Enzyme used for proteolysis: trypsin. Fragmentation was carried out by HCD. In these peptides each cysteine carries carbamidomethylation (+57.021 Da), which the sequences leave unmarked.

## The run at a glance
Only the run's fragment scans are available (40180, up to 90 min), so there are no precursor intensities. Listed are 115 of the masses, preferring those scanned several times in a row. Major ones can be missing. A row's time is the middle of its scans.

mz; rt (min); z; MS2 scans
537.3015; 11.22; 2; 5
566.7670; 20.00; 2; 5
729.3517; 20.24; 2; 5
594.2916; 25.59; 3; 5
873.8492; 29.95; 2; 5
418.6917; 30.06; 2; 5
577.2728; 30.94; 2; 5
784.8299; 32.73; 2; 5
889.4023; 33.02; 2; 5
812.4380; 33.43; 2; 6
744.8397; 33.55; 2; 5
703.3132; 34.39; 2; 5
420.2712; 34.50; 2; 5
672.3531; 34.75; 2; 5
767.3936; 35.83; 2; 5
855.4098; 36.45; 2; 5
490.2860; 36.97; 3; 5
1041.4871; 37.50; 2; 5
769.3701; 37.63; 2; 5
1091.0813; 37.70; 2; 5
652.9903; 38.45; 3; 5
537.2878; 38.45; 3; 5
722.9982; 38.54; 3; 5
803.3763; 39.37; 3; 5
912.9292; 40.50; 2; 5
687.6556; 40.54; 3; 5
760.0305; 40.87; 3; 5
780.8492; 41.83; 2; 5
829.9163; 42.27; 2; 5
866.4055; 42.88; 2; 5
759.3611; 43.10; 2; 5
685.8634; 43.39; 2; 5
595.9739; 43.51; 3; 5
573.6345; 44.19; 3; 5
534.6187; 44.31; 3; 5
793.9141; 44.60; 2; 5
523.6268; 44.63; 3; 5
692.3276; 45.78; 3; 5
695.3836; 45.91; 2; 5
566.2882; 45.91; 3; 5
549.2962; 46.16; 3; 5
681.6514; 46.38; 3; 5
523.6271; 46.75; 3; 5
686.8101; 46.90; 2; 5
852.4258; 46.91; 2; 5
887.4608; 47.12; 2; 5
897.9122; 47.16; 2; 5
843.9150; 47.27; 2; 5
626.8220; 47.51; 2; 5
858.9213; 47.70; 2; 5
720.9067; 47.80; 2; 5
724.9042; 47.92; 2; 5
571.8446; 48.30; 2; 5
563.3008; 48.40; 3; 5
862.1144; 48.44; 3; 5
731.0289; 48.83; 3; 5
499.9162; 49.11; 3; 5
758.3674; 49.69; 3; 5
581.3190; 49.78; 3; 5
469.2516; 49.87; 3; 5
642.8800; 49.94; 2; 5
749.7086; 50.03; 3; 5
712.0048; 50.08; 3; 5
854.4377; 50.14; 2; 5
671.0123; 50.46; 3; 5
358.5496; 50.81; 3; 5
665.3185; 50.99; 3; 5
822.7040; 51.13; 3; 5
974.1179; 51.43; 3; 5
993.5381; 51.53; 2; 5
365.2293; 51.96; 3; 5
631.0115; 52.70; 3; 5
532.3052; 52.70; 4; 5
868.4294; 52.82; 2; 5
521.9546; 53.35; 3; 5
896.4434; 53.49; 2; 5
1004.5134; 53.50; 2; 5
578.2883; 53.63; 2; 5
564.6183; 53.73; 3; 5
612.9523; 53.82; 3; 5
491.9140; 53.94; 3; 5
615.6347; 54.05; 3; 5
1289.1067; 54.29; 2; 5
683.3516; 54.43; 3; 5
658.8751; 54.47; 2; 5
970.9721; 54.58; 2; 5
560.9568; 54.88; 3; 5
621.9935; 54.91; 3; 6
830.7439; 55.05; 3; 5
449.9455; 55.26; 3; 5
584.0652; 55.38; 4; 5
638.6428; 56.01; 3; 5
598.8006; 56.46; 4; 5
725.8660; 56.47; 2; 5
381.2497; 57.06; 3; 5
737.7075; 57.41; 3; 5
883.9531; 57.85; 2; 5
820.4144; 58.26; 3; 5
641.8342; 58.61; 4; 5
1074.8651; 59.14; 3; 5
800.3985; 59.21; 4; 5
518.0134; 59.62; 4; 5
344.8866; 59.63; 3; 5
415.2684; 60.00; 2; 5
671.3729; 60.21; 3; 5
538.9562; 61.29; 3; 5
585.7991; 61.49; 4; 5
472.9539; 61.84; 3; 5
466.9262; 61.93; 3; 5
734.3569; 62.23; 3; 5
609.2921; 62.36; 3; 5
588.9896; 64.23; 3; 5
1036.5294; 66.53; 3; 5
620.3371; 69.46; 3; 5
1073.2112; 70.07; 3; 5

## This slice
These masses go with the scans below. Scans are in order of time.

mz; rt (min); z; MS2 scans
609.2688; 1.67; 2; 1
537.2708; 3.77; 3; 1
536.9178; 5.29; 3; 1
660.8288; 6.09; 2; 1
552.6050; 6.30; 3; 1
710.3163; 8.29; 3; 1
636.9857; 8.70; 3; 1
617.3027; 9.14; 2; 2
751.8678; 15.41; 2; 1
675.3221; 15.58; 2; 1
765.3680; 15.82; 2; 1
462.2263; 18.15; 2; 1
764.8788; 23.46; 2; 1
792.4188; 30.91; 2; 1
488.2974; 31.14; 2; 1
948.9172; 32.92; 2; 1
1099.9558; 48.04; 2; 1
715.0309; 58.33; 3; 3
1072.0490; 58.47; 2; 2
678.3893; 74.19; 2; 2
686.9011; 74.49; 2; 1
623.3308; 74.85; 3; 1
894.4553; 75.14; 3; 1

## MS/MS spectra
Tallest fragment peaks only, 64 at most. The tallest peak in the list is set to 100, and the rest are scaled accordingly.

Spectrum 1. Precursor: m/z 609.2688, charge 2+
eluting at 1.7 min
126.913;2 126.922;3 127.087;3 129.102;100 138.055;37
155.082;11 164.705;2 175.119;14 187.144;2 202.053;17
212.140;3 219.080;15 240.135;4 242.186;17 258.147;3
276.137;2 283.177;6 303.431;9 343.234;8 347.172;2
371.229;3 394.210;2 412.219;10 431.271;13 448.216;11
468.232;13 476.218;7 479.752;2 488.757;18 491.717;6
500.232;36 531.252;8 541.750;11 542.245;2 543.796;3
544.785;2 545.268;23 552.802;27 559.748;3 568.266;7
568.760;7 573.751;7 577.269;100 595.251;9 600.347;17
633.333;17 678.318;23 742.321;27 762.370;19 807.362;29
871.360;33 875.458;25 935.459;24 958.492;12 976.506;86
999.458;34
Identified fragments: 175.119: y1+, 448.216: y4+, 595.251: y5+, 742.321: y6+, 871.360: y7+, 999.458: y8+, 500.232: y8++, 573.751: y9++, 219.080: b2+, 347.172: b3+, 476.218: b4+, 531.252: y5-CH4SO+, 678.318: y6-CH4SO+, 807.362: y7-CH4SO+, 935.459: y8-CH4SO+, 468.232: y8-CH4SO++, 491.717: y8-NH3++, 541.750: y9-CH4SO++, 155.082: b2-CH4SO+, 283.177: b3-CH4SO+, 412.219: b4-CH4SO+, 577.269: precursor-CH4SO++
Best match: AM[+15.9949]KEFM[+15.9949]GSER (99%)

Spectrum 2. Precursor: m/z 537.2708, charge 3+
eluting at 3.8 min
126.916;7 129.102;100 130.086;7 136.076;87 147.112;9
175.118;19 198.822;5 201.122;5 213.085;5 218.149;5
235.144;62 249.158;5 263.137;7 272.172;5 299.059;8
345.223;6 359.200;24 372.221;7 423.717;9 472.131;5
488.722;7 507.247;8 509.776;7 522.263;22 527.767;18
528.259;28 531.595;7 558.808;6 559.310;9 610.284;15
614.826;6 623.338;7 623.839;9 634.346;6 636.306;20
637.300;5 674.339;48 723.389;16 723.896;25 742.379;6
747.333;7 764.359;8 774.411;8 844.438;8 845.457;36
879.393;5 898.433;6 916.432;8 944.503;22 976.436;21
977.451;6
Identified fragments: 175.118: y1+, 272.172: y2+, 359.200: y3+, 522.263: y4+, 636.306: y5+, 764.359: y6+, 879.393: y7+, 976.436: y8+, 488.722: y8++, 610.284: y10++, 674.339: y11++, 263.137: b2+, 634.346: b5+, 423.717: b7++, 747.333: y6-NH3+, 235.144: a2+, 531.595: precursor-NH3+++, 213.085: internal DP, 372.221: internal KKD, 136.076: Imm-Y
Best match: YVKKDPDQNYSPR (99%)

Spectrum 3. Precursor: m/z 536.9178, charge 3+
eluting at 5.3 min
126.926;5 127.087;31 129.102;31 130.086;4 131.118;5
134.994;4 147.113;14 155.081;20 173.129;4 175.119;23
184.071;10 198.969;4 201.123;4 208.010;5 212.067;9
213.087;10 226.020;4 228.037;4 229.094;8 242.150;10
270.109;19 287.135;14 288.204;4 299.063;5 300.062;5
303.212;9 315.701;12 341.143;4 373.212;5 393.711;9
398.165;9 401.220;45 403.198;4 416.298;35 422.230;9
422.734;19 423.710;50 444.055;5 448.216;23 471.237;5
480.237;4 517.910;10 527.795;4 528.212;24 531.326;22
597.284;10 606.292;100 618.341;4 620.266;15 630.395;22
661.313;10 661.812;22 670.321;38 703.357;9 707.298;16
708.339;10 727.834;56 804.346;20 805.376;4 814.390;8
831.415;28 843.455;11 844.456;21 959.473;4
Identified fragments: 175.119: y1+, 448.216: y4+, 620.266: y6+, 707.298: y7+, 804.346: y8+, 606.292: y12++, 670.321: y13++, 727.834: y14++, 517.910: y15+++, 155.081: b2+, 270.109: b3+, 398.165: b4+, 708.339: b7+, 403.198: b8++, 597.284: y12-H2O++, 661.313: y13-H2O++, 661.812: y13-NH3++, 127.087: a2+, 213.087: internal PD, 341.143: internal PDQ
Best match: GPDQPRGPPSGDSADR (99%)

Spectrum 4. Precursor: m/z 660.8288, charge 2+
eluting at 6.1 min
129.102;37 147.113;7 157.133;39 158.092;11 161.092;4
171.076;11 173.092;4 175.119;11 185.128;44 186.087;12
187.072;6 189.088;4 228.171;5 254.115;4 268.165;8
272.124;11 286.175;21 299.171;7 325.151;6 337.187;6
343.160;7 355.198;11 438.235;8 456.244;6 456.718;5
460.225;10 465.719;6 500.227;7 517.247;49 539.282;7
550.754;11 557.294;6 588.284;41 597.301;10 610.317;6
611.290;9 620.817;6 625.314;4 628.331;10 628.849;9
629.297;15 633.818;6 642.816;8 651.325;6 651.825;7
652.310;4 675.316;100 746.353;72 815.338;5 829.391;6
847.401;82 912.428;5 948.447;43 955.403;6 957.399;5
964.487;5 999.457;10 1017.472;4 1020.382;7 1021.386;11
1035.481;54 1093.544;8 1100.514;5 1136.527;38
Identified fragments: 175.119: y1+, 460.225: y4+, 517.247: y5+, 588.284: y6+, 675.316: y7+, 746.353: y8+, 847.401: y9+, 948.447: y10+, 1035.481: y11+, 1136.527: y12+, 625.314: y13++, 185.128: b2+, 286.175: b3+, 158.092: y1-NH3+, 829.391: y9-H2O+, 465.719: y10-H2O++, 1017.472: y11-H2O+, 268.165: b3-H2O+, 355.198: b4-H2O+, 456.244: b5-H2O+, 557.294: b6-H2O+, 628.331: b7-H2O+, 157.133: a2+, 651.825: precursor-H2O++, 652.310: precursor-NH3++, 161.092: internal TS-CO, 171.076: internal TS-H2O, 173.092: internal TA, 186.087: internal AGG, 189.088: internal TS
Best match: ALTSTTASAGGNNR (99%)

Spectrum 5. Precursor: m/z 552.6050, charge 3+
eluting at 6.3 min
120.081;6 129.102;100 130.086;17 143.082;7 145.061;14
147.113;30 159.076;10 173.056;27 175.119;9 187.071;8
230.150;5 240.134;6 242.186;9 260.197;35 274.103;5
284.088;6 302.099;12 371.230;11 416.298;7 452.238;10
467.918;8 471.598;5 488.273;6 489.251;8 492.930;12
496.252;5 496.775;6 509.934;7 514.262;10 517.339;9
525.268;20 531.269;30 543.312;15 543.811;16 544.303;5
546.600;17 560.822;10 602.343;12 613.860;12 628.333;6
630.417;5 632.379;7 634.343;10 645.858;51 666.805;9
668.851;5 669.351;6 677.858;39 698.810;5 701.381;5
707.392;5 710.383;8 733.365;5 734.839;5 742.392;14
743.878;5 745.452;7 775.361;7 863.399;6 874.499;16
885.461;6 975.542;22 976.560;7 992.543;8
Identified fragments: 147.113: y1+, 260.197: y2+, 517.339: y4+, 630.417: y5+, 992.543: y8+, 496.775: y8++, 560.822: y9++, 634.343: y10++, 677.858: y11++, 452.238: y11+++, 514.262: y13+++, 173.056: b2+, 302.099: b3+, 698.810: b12++, 129.102: y1-H2O+, 130.086: y1-NH3+, 242.186: y2-H2O+, 371.230: y3-H2O+, 602.343: y10-CH4SO++, 645.858: y11-CH4SO++, 668.851: y11-H2O++, 669.351: y11-NH3++, 733.365: y12-H2O++, 284.088: b3-H2O+, 145.061: a2+, 274.103: a3+, 531.269: precursor-CH4SO+++, 546.600: precursor-H2O+++
Best match: DGESM[+15.9949]KSM[+15.9949]QLKELK (99%)

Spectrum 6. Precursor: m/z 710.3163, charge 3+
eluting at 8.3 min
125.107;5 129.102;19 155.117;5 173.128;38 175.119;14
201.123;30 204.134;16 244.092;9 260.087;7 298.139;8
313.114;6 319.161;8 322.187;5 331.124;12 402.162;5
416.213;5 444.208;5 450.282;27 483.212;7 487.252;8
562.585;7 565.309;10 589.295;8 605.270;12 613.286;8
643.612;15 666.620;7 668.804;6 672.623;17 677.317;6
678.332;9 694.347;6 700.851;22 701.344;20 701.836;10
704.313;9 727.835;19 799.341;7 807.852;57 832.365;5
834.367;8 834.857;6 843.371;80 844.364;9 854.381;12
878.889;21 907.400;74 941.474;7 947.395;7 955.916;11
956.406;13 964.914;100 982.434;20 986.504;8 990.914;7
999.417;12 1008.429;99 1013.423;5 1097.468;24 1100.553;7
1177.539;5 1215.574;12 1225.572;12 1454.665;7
Identified fragments: 175.119: y1+, 322.187: y2+, 450.282: y3+, 565.309: y4+, 694.347: y5+, 854.381: y6+, 982.434: y7+, 1097.468: y8+, 1225.572: y9+, 613.286: y9++, 677.317: y10++, 1454.665: y11+, 727.835: y11++, 807.852: y12++, 843.371: y13++, 878.889: y14++, 907.400: y15++, 605.270: y15+++, 964.914: y16++, 643.612: y16+++, 1008.429: y17++, 672.623: y17+++, 201.123: b2+, 444.208: b5+, 483.212: y7-NH3++, 668.804: y10-NH3++, 799.341: y12-NH3++, 834.367: y13-H2O++, 834.857: y13-NH3++, 955.916: y16-H2O++, 956.406: y16-NH3++, 999.417: y17-H2O++, 298.139: b3-H2O+, 173.128: a2+, 416.213: a5+, 704.313: precursor-H2O+++, 244.092: internal DQ, 260.087: internal SDG, 331.124: internal SDGA
Best match: LSDGAACTQKDQCEDKFR (99%)

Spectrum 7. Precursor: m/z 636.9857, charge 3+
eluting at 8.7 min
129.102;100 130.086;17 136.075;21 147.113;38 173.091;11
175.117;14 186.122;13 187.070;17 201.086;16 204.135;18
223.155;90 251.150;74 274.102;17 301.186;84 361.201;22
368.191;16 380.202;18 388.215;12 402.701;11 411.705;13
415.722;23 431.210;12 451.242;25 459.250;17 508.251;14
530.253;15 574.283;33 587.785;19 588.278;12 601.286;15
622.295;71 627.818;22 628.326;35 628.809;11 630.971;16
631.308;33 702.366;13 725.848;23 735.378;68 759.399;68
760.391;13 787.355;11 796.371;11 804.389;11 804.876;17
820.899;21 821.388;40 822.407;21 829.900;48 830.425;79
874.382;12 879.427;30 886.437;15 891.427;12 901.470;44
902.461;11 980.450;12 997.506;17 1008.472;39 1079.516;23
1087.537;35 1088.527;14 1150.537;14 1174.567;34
Identified fragments: 147.113: y1+, 204.135: y2+, 301.186: y3+, 388.215: y4+, 459.250: y5+, 574.283: y6+, 702.366: y7+, 759.399: y8+, 380.202: y8++, 830.425: y9+, 415.722: y9++, 901.470: y10+, 451.242: y10++, 1087.537: y12+, 1174.567: y13+, 587.785: y13++, 829.900: y17++, 886.437: y18++, 251.150: b2+, 508.251: b4+, 622.295: b5+, 735.378: b6+, 368.191: b6++, 822.407: b7+, 411.705: b7++, 879.427: b8+, 1008.472: b9+, 1079.516: b10+, 1150.537: b11+, 725.848: b14++, 804.876: b16++, 129.102: y1-H2O+, 130.086: y1-NH3+, 186.122: y2-H2O+, 820.899: y17-H2O++, 821.388: y17-NH3++, 361.201: b3-H2O+, 804.389: b7-H2O+, 402.701: b7-H2O++, 431.210: b8-H2O++, 796.371: b16-NH3++, 223.155: a2+, 630.971: precursor-H2O+++, 631.308: precursor-NH3+++, 173.091: internal EA-CO, 187.070: internal GE, 201.086: internal EA, 274.102: internal SGE
Best match: HIQENISGEAAGKDASPGK (99%)

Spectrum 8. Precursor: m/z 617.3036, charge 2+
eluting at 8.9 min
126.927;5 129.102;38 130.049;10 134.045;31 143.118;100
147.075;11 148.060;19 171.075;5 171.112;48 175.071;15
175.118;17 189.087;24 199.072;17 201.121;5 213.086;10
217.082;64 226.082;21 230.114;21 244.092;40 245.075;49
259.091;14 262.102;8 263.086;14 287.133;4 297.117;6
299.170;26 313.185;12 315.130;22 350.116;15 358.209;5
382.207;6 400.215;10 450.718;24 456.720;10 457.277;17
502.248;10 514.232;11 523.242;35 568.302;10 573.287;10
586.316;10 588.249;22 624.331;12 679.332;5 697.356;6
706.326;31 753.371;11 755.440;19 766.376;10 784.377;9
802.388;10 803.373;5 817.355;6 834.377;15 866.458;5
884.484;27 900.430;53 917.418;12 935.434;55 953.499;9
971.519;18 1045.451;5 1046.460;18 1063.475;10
Identified fragments: 134.045: y1+, 263.086: y2+, 350.116: y3+, 706.326: y6+, 834.377: y7+, 935.434: y8+, 1063.475: y9+, 171.112: b2+, 299.170: b3+, 400.215: b4+, 755.440: b7+, 884.484: b8+, 971.519: b9+, 245.075: y2-H2O+, 817.355: y7-NH3+, 917.418: y8-H2O+, 1046.460: y9-NH3+, 523.242: y9-H2O++, 382.207: b4-H2O+, 866.458: b8-H2O+, 953.499: b9-H2O+, 143.118: a2+, 189.087: internal ES-CO, 199.072: internal ES-H2O, 217.082: internal ES, 230.114: internal QT, 358.209: internal TQK, 457.277: internal TQKV
Best match: GLQTQKVESED (99%)

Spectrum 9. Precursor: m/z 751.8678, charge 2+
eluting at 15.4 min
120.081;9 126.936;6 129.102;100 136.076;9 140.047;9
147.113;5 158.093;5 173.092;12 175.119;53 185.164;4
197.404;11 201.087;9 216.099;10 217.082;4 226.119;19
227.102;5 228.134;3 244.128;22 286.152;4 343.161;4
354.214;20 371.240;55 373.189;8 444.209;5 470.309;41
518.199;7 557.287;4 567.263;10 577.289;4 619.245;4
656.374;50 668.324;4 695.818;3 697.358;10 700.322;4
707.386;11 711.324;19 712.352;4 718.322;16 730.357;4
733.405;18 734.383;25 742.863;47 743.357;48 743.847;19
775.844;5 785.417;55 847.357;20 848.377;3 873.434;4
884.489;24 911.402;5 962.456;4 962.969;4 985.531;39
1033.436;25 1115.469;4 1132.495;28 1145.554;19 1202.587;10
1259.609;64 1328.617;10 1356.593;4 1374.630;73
Identified fragments: 175.119: y1+, 371.240: y3+, 470.309: y4+, 656.374: y6+, 785.417: y7+, 884.489: y8+, 985.531: y9+, 1145.554: y10+, 1202.587: y11+, 1259.609: y12+, 1374.630: y13+, 244.128: b2+, 518.199: b5+, 619.245: b6+, 718.322: b7+, 847.357: b8+, 1033.436: b10+, 1132.495: b11+, 1328.617: b13+, 158.093: y1-NH3+, 354.214: y3-NH3+, 226.119: b2-H2O+, 227.102: b2-NH3+, 1115.469: b11-NH3+, 742.863: precursor-H2O++, 743.357: precursor-NH3++
Best match: KDGGCTVEGEVPVR (99%)

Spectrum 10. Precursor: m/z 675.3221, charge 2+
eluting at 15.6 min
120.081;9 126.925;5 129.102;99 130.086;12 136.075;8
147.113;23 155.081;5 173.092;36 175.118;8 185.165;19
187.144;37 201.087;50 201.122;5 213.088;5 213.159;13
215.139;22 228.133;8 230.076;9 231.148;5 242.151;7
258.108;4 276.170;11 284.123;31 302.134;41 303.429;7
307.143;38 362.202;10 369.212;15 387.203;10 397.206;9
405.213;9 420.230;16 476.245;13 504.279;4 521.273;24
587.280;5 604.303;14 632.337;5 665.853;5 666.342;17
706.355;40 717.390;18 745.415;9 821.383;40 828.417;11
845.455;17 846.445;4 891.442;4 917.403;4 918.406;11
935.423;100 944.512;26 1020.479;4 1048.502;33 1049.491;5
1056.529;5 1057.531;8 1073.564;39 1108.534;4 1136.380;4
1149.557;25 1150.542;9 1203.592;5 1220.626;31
Identified fragments: 147.113: y1+, 307.143: y2+, 420.230: y3+, 521.273: y4+, 706.355: y6+, 821.383: y7+, 935.423: y8+, 1048.502: y9+, 1149.557: y10+, 201.087: b2+, 302.134: b3+, 129.102: y1-H2O+, 130.086: y1-NH3+, 918.406: y8-NH3+, 284.123: b3-H2O+, 397.206: b4-H2O+, 173.092: a2+, 187.144: internal TL-CO, 215.139: internal TL, 228.133: internal LN, 230.076: internal ND
Best match: AETLNDGQTLCK (99%)

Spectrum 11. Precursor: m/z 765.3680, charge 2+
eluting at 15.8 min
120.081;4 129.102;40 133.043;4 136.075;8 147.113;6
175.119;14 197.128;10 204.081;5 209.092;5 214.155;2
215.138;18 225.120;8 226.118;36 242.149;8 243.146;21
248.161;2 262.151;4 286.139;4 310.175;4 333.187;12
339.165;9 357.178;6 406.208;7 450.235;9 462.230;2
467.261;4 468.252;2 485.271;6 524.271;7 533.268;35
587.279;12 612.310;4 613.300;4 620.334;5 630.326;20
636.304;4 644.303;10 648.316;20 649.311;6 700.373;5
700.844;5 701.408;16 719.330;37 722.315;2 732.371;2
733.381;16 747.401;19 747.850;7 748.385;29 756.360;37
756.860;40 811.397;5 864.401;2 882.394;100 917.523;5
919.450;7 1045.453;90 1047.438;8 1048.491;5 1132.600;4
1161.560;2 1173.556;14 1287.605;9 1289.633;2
Identified fragments: 175.119: y1+, 262.151: y2+, 333.187: y3+, 462.230: y4+, 533.268: y5+, 719.330: y7+, 882.394: y8+, 1045.453: y9+, 1173.556: y10+, 587.279: y10++, 1287.605: y11+, 644.303: y11++, 700.844: y12++, 357.178: b3+, 485.271: b4+, 811.397: b6+, 225.120: b2-H2O+, 339.165: b3-H2O+, 467.261: b4-H2O+, 630.326: b5-H2O+, 215.138: a2+, 756.360: precursor-H2O++, 756.860: precursor-NH3++, 243.146: internal NK, 406.208: internal NKY, 136.075: Imm-Y
Best match: ELNKYYADAEASR (99%)

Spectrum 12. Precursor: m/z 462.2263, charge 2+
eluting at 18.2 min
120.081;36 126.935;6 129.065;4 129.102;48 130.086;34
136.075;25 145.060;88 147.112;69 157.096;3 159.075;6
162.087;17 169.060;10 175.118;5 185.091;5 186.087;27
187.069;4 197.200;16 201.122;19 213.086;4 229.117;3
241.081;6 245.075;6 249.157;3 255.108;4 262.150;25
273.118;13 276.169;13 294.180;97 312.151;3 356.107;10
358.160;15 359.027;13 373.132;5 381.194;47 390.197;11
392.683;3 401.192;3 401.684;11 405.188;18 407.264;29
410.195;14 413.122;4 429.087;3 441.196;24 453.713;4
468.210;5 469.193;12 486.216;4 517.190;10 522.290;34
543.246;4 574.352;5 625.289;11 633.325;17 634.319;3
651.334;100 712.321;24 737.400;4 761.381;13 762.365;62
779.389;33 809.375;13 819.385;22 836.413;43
Identified fragments: 147.112: y1+, 294.180: y2+, 407.264: y3+, 522.290: y4+, 651.334: y5+, 779.389: y6+, 390.197: y6++, 836.413: y7+, 145.060: b2+, 273.118: b3+, 517.190: b5+, 129.102: y1-H2O+, 130.086: y1-NH3+, 276.169: y2-H2O+, 633.325: y5-H2O+, 761.381: y6-H2O+, 762.365: y6-NH3+, 381.194: y6-H2O++, 819.385: y7-NH3+, 410.195: y7-NH3++, 255.108: b3-H2O+, 453.713: precursor-NH3++, 186.087: internal GQ, 201.122: internal DI-CO, 229.117: internal DI, 245.075: internal ED, 358.160: internal EDI, 373.132: internal QED, 486.216: internal QEDI, 120.081: Imm-F
Best match: SGQEDIFK (99%)

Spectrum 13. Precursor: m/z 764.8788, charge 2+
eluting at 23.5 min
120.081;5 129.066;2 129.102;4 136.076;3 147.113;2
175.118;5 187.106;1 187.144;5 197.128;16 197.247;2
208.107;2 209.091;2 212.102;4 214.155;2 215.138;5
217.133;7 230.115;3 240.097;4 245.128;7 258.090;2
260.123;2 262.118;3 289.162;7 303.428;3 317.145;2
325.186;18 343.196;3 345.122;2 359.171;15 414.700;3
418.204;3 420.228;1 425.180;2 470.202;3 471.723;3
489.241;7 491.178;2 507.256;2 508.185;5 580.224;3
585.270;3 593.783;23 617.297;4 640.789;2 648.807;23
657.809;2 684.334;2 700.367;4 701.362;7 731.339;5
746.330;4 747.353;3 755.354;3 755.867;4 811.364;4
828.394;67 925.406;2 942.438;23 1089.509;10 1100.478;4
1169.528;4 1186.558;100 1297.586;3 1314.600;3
Identified fragments: 175.118: y1+, 289.162: y2+, 418.204: y3+, 489.241: y4+, 617.297: y5+, 731.339: y6+, 828.394: y7+, 414.700: y7++, 942.438: y8+, 471.723: y8++, 1089.509: y9+, 1186.558: y10+, 593.783: y10++, 657.809: y11++, 215.138: b2+, 343.196: b3+, 701.362: b6+, 811.364: y7-NH3+, 925.406: y8-NH3+, 1169.528: y10-NH3+, 585.270: y10-NH3++, 1297.586: y11-NH3+, 648.807: y11-H2O++, 197.128: b2-H2O+, 325.186: b3-H2O+, 684.334: b6-NH3+, 187.144: a2+, 755.867: precursor-H2O++, 212.102: internal NP, 217.133: internal PF-CO, 230.115: internal TQ, 245.128: internal PF, 262.118: internal FN, 359.171: internal PFN, 120.081: Imm-F
Best match: LTQPFNPNQAENR (99%)

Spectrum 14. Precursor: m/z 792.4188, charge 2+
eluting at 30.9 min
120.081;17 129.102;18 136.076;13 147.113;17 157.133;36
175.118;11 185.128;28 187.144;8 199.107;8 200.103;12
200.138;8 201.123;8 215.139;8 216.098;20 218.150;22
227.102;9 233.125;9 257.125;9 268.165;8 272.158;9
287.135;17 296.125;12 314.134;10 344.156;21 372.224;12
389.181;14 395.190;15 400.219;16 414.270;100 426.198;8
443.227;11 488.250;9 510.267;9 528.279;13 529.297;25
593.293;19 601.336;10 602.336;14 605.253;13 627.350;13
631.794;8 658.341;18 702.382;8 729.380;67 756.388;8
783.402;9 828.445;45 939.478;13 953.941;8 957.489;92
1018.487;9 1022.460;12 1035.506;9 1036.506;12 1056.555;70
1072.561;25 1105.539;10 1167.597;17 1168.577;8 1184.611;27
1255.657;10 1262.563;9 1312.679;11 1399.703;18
Identified fragments: 147.113: y1+, 218.150: y2+, 414.270: y4+, 529.297: y5+, 658.341: y6+, 729.380: y7+, 828.445: y8+, 957.489: y9+, 1056.555: y10+, 1184.611: y11+, 1255.657: y12+, 1312.679: y13+, 1399.703: y14+, 185.128: b2+, 272.158: b3+, 400.219: b5+, 528.279: b6+, 627.350: b7+, 756.388: b8+, 129.102: y1-H2O+, 200.138: y2-H2O+, 201.123: y2-NH3+, 939.478: y9-H2O+, 1167.597: y11-NH3+, 510.267: b6-H2O+, 157.133: a2+, 372.224: a5+, 200.103: internal AQ, 216.098: internal SGA, 257.125: internal GAQ, 268.165: internal PVA, 344.156: internal SGAQ
Best match: ALSGAQVEVAEDPVAK (99%)

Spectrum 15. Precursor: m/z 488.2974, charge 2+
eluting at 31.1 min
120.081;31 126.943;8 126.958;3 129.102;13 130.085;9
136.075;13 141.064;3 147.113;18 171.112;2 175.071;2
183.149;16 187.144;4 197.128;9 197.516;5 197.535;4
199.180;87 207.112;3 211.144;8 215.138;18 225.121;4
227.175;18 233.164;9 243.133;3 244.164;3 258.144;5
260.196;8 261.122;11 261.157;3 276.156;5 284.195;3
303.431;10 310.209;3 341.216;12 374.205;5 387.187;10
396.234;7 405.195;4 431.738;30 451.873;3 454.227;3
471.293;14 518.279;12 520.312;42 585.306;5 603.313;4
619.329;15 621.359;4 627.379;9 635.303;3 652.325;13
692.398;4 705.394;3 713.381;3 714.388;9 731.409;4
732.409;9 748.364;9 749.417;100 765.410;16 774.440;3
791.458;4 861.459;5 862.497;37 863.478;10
Identified fragments: 147.113: y1+, 260.196: y2+, 520.312: y4+, 621.359: y5+, 692.398: y6+, 749.417: y7+, 862.497: y8+, 227.175: b2+, 284.195: b3+, 129.102: y1-H2O+, 130.085: y1-NH3+, 731.409: y7-H2O+, 199.180: a2+, 171.112: internal LG, 261.122: internal PY, 374.205: internal PYI, 136.075: Imm-Y
Best match: ILGATPYIK (99%)

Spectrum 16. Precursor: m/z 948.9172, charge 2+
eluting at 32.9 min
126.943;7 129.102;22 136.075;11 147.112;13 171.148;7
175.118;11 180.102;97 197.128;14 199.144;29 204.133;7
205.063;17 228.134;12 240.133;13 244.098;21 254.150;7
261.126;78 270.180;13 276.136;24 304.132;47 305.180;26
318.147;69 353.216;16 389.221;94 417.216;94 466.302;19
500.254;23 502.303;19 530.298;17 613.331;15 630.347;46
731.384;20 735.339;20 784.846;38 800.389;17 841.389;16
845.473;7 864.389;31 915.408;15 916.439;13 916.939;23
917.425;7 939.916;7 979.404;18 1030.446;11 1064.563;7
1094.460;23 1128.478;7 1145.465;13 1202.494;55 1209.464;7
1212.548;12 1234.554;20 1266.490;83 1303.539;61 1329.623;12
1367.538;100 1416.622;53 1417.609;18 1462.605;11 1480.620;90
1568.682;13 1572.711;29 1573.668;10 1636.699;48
Identified fragments: 735.339: y6+, 864.389: y7+, 979.404: y8+, 1209.464: y10+, 1266.490: y11+, 1367.538: y12+, 1480.620: y13+, 1636.699: y15+, 261.126: b2+, 318.147: b3+, 417.216: b4+, 530.298: b5+, 800.389: y7-CH4SO+, 1030.446: y9-CH4SO+, 1145.465: y10-CH4SO+, 1202.494: y11-CH4SO+, 1303.539: y12-CH4SO+, 1416.622: y13-CH4SO+, 1462.605: y13-H2O+, 1572.711: y15-CH4SO+, 197.128: b2-CH4SO+, 254.150: b3-CH4SO+, 353.216: b4-CH4SO+, 466.302: b5-CH4SO+, 613.331: b6-H2O+, 389.221: a4+, 502.303: a5+, 939.916: precursor-H2O++, 205.063: internal M[+15.9949]G, 228.134: internal LN, 270.180: internal GVL, 304.132: internal M[+15.9949]GV
Best match: IM[+15.9949]GVLTGDDDEGRM[+15.9949]LNE (99%)

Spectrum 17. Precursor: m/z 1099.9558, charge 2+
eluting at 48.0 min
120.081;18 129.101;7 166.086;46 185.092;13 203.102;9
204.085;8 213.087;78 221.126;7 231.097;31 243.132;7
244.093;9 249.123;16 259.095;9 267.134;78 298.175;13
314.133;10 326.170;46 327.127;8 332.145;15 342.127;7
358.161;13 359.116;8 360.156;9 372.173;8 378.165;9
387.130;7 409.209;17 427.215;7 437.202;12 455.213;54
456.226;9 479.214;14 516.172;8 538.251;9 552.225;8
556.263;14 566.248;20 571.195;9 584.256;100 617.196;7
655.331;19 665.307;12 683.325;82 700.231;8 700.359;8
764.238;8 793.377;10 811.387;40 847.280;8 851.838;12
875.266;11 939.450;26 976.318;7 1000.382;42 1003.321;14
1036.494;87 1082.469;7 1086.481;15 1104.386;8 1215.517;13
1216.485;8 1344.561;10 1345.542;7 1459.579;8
Identified fragments: 166.086: y1+, 267.134: y2+, 213.087: b2+, 326.170: b3+, 455.213: b4+, 584.256: b5+, 683.325: b6+, 811.387: b7+, 1086.481: b9+, 1215.517: b10+, 1344.561: b11+, 1459.579: b12+, 249.123: y2-H2O+, 378.165: y3-H2O+, 479.214: y4-H2O+, 437.202: b4-H2O+, 566.248: b5-H2O+, 665.307: b6-H2O+, 793.377: b7-H2O+, 185.092: a2+, 298.175: a3+, 556.263: a5+, 655.331: a6+, 203.102: internal ET-CO, 231.097: internal ET, 243.132: internal IE, 244.093: internal NE, 314.133: internal TET-H2O, 332.145: internal TET, 358.161: internal DIE, 120.081: Imm-F
Best match: PDIEEVQQM[+15.9949]EEDNETETF (99%)

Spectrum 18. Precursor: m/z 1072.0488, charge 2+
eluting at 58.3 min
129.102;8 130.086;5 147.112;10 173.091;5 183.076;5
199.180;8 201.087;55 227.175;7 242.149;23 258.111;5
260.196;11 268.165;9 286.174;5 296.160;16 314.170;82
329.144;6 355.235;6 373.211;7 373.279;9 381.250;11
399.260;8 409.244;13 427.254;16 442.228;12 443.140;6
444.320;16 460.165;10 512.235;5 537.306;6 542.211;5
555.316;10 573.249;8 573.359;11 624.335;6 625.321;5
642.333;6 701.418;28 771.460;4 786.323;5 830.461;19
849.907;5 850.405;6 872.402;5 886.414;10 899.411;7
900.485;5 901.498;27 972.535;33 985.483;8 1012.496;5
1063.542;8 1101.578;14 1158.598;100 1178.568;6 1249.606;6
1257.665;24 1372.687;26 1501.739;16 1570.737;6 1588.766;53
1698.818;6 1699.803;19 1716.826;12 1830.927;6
Identified fragments: 147.112: y1+, 260.196: y2+, 373.279: y3+, 444.320: y4+, 573.359: y5+, 701.418: y7+, 830.461: y8+, 901.498: y9+, 972.535: y10+, 1101.578: y11+, 1158.598: y12+, 1257.665: y13+, 1372.687: y14+, 1501.739: y15+, 1588.766: y16+, 1716.826: y17+, 201.087: b2+, 314.170: b3+, 427.254: b4+, 555.316: b5+, 886.414: b8+, 985.483: b9+, 129.102: y1-H2O+, 130.086: y1-NH3+, 1698.818: y17-H2O+, 1699.803: y17-NH3+, 849.907: y17-H2O++, 850.405: y17-NH3++, 183.076: b2-H2O+, 296.160: b3-H2O+, 409.244: b4-H2O+, 537.306: b5-H2O+, 624.335: b6-H2O+, 625.321: b6-NH3+, 173.091: a2+, 286.174: a3+, 399.260: a4+, 199.180: internal II-CO, 227.175: internal II, 242.149: internal IQ, 329.144: internal GEAA, 355.235: internal IIQ, 460.165: internal QSED
Best match: EAIIQSEDVGEAAEGAEALIK (90%)

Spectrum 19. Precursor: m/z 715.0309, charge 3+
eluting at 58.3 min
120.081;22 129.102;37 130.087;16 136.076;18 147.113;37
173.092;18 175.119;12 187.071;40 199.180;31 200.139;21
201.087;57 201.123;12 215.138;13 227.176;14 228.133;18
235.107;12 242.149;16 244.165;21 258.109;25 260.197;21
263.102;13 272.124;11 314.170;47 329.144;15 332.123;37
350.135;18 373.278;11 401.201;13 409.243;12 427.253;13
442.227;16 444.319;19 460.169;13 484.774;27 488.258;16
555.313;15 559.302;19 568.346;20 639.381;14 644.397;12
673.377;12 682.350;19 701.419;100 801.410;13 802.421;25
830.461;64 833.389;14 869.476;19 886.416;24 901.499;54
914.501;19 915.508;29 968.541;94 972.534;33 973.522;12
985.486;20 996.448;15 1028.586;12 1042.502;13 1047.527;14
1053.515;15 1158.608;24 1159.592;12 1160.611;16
Same neutral mass as scan 18, in a different charge state and at about the same time. Shared peaks include that scan's y2+, y3+, y4+, y7+, y8+, y9+, y10+ and y12+.
Identified fragments: 147.113: y1+, 260.197: y2+, 373.278: y3+, 444.319: y4+, 644.397: y6+, 701.419: y7+, 830.461: y8+, 901.499: y9+, 972.534: y10+, 1158.608: y12+, 201.087: b2+, 314.170: b3+, 427.253: b4+, 555.313: b5+, 886.416: b8+, 985.486: b9+, 1042.502: b10+, 129.102: y1-H2O+, 130.087: y1-NH3+, 409.243: b4-H2O+, 173.092: a2+, 187.071: internal GE, 199.180: internal II-CO, 227.176: internal II, 242.149: internal IQ, 258.109: internal GEA, 272.124: internal DVG, 329.144: internal GEAA, 460.169: internal QSED
Best match: EAIIQSEDVGEAAEGAEALIK (99%)

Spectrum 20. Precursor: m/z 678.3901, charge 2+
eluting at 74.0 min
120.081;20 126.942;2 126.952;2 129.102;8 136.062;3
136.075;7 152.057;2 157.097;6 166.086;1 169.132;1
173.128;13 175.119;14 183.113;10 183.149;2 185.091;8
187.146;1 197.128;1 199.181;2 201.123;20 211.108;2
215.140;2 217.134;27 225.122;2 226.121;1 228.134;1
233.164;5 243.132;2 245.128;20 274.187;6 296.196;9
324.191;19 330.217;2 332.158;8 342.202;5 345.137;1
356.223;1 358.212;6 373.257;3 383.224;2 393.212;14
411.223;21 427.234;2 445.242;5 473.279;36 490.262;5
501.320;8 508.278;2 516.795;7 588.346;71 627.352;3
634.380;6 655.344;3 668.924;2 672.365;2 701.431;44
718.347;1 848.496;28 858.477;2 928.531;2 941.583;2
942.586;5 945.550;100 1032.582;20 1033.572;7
Identified fragments: 175.119: y1+, 274.187: y2+, 373.257: y3+, 588.346: y5+, 701.431: y6+, 848.496: y7+, 945.550: y8+, 473.279: y8++, 1032.582: y9+, 516.795: y9++, 211.108: b2+, 324.191: b3+, 411.223: b4+, 508.278: b5+, 655.344: b6+, 928.531: y8-NH3+, 393.212: b4-H2O+, 490.262: b5-H2O+, 183.113: a2+, 296.196: a3+, 627.352: a6+, 157.097: internal SP-CO, 173.128: internal IS-CO, 185.091: internal SP, 201.123: internal IS, 217.134: internal PF-CO, 228.134: internal QV, 245.128: internal PF, 332.158: internal SPF, 358.212: internal PFI, 445.242: internal ISPF, 120.081: Imm-F
Best match: [-17.0265]-QVISPFISQVVR (99%)

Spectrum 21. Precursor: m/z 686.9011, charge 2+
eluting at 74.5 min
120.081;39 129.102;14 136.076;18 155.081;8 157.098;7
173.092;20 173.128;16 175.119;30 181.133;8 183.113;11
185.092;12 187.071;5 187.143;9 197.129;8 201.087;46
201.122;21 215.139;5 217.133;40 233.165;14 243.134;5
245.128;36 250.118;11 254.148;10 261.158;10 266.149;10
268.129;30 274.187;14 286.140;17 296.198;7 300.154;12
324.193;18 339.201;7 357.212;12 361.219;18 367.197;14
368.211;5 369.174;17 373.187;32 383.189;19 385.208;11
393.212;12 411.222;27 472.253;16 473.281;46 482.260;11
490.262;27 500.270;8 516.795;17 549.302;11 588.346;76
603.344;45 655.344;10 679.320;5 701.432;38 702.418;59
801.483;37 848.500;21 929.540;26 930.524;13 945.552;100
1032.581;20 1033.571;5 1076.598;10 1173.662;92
Compared with scan 20, the neutral mass is about 17.02 Da heavier. The peaks in common include scan 20's y2+, y5+, y6+, y7+, y8+, y8++, y9+ and y9++.
Identified fragments: 175.119: y1+, 274.187: y2+, 588.346: y5+, 701.432: y6+, 848.500: y7+, 945.552: y8+, 473.281: y8++, 1032.581: y9+, 516.795: y9++, 324.193: b3-NH3+, 411.222: b4-NH3+, 655.344: b6-NH3+, 120.081: Imm-F
Best match: QVISPFISQVVR (99%)
Apparently also in the isolation window: AEVSLPSTVPFQVVIESVR/3 at m/z 686.38, with 201.087: b2+, 300.154: b3+, 361.219: y3+, 490.262: y4+, 500.270: b5+, 603.344: y5+, 702.418: y6+, 801.483: y7+, 929.540: y8+, 1173.662: y10+

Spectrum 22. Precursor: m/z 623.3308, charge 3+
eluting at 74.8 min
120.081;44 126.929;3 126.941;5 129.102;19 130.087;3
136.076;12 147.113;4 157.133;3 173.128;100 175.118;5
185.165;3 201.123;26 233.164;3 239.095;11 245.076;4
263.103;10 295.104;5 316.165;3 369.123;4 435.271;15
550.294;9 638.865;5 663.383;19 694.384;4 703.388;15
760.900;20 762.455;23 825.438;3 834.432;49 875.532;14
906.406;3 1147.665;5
Identified fragments: 175.118: y1+, 435.271: y3+, 550.294: y4+, 663.383: y5+, 762.455: y6+, 875.532: y7+, 638.865: y11++, 703.388: y12++, 760.900: y13++, 834.432: y14++, 201.123: b2+, 694.384: y12-H2O++, 825.438: y14-H2O++, 173.128: a2+, 245.076: internal DE, 263.103: internal FD, 120.081: Imm-F
Best match: SLFDEEGSKIVLDLFR (99%)

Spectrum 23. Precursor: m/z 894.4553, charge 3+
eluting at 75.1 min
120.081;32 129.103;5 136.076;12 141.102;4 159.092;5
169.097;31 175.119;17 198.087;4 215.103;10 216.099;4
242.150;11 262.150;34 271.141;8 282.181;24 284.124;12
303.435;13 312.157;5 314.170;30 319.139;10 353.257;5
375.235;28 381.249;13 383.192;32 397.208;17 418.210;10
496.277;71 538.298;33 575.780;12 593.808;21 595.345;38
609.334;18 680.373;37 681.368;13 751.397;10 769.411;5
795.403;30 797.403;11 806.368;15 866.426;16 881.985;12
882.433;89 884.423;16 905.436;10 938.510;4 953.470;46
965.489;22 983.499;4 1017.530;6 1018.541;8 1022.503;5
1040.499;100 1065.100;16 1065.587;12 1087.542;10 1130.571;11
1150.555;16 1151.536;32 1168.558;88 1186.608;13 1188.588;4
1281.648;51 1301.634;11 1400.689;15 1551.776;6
Identified fragments: 175.119: y1+, 262.150: y2+, 375.235: y3+, 538.298: y4+, 609.334: y5+, 680.373: y6+, 795.403: y7+, 882.433: y8+, 953.470: y9+, 1040.499: y10+, 1168.558: y11+, 1281.648: y12+, 1551.776: y15+, 215.103: b2+, 312.157: b3+, 383.192: b4+, 496.277: b5+, 595.345: b6+, 797.403: b8+, 983.499: b10+, 1130.571: b11+, 1301.634: b13+, 1150.555: y11-H2O+, 1151.536: y11-NH3+, 575.780: y11-H2O++, 866.426: b9-H2O+, 965.489: b10-H2O+, 769.411: a8+, 141.102: internal PA-CO, 169.097: internal PA, 198.087: internal QS-H2O, 216.099: internal QS, 242.150: internal IQ, 271.141: internal GNV, 282.181: internal PAI, 284.124: internal DPA, 319.139: internal FGN, 381.249: internal PAIV, 397.208: internal DPAI, 418.210: internal VFGN, 120.081: Imm-F, 136.076: Imm-Y
Best match: VDPAIVDSSVFGNVIQSASDAAYLSR (50%); VDPAIVDSSVFGNVIQSASDAAYISR (50%)
Mass alone cannot separate the I and L versions.

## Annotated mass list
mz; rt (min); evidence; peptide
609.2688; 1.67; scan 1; AM[+15.9949]KEFM[+15.9949]GSER
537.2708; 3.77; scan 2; YVKKDPDQNYSPR
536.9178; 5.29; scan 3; GPDQPRGPPSGDSADR
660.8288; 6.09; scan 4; ALTSTTASAGGNNR
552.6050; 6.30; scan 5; DGESM[+15.9949]KSM[+15.9949]QLKELK
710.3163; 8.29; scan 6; LSDGAACTQKDQCEDKFR
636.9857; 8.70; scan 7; HIQENISGEAAGKDASPGK
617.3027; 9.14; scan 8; GLQTQKVESED
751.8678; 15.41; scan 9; KDGGCTVEGEVPVR
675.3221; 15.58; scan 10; AETLNDGQTLCK
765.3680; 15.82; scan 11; ELNKYYADAEASR
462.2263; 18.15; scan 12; SGQEDIFK
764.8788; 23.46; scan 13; LTQPFNPNQAENR
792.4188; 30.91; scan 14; ALSGAQVEVAEDPVAK
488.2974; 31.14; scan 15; ILGATPYIK
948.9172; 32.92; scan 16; IM[+15.9949]GVLTGDDDEGRM[+15.9949]LNE
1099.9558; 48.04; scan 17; PDIEEVQQM[+15.9949]EEDNETETF
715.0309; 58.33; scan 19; EAIIQSEDVGEAAEGAEALIK
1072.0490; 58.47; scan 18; EAIIQSEDVGEAAEGAEALIK
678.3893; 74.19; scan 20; [-17.0265]-QVISPFISQVVR
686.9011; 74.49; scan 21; QVISPFISQVVR
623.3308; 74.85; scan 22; SLFDEEGSKIVLDLFR
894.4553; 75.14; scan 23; VDPAIVDSSVFGNVIQSASDAAYLSR (I or L uncertain)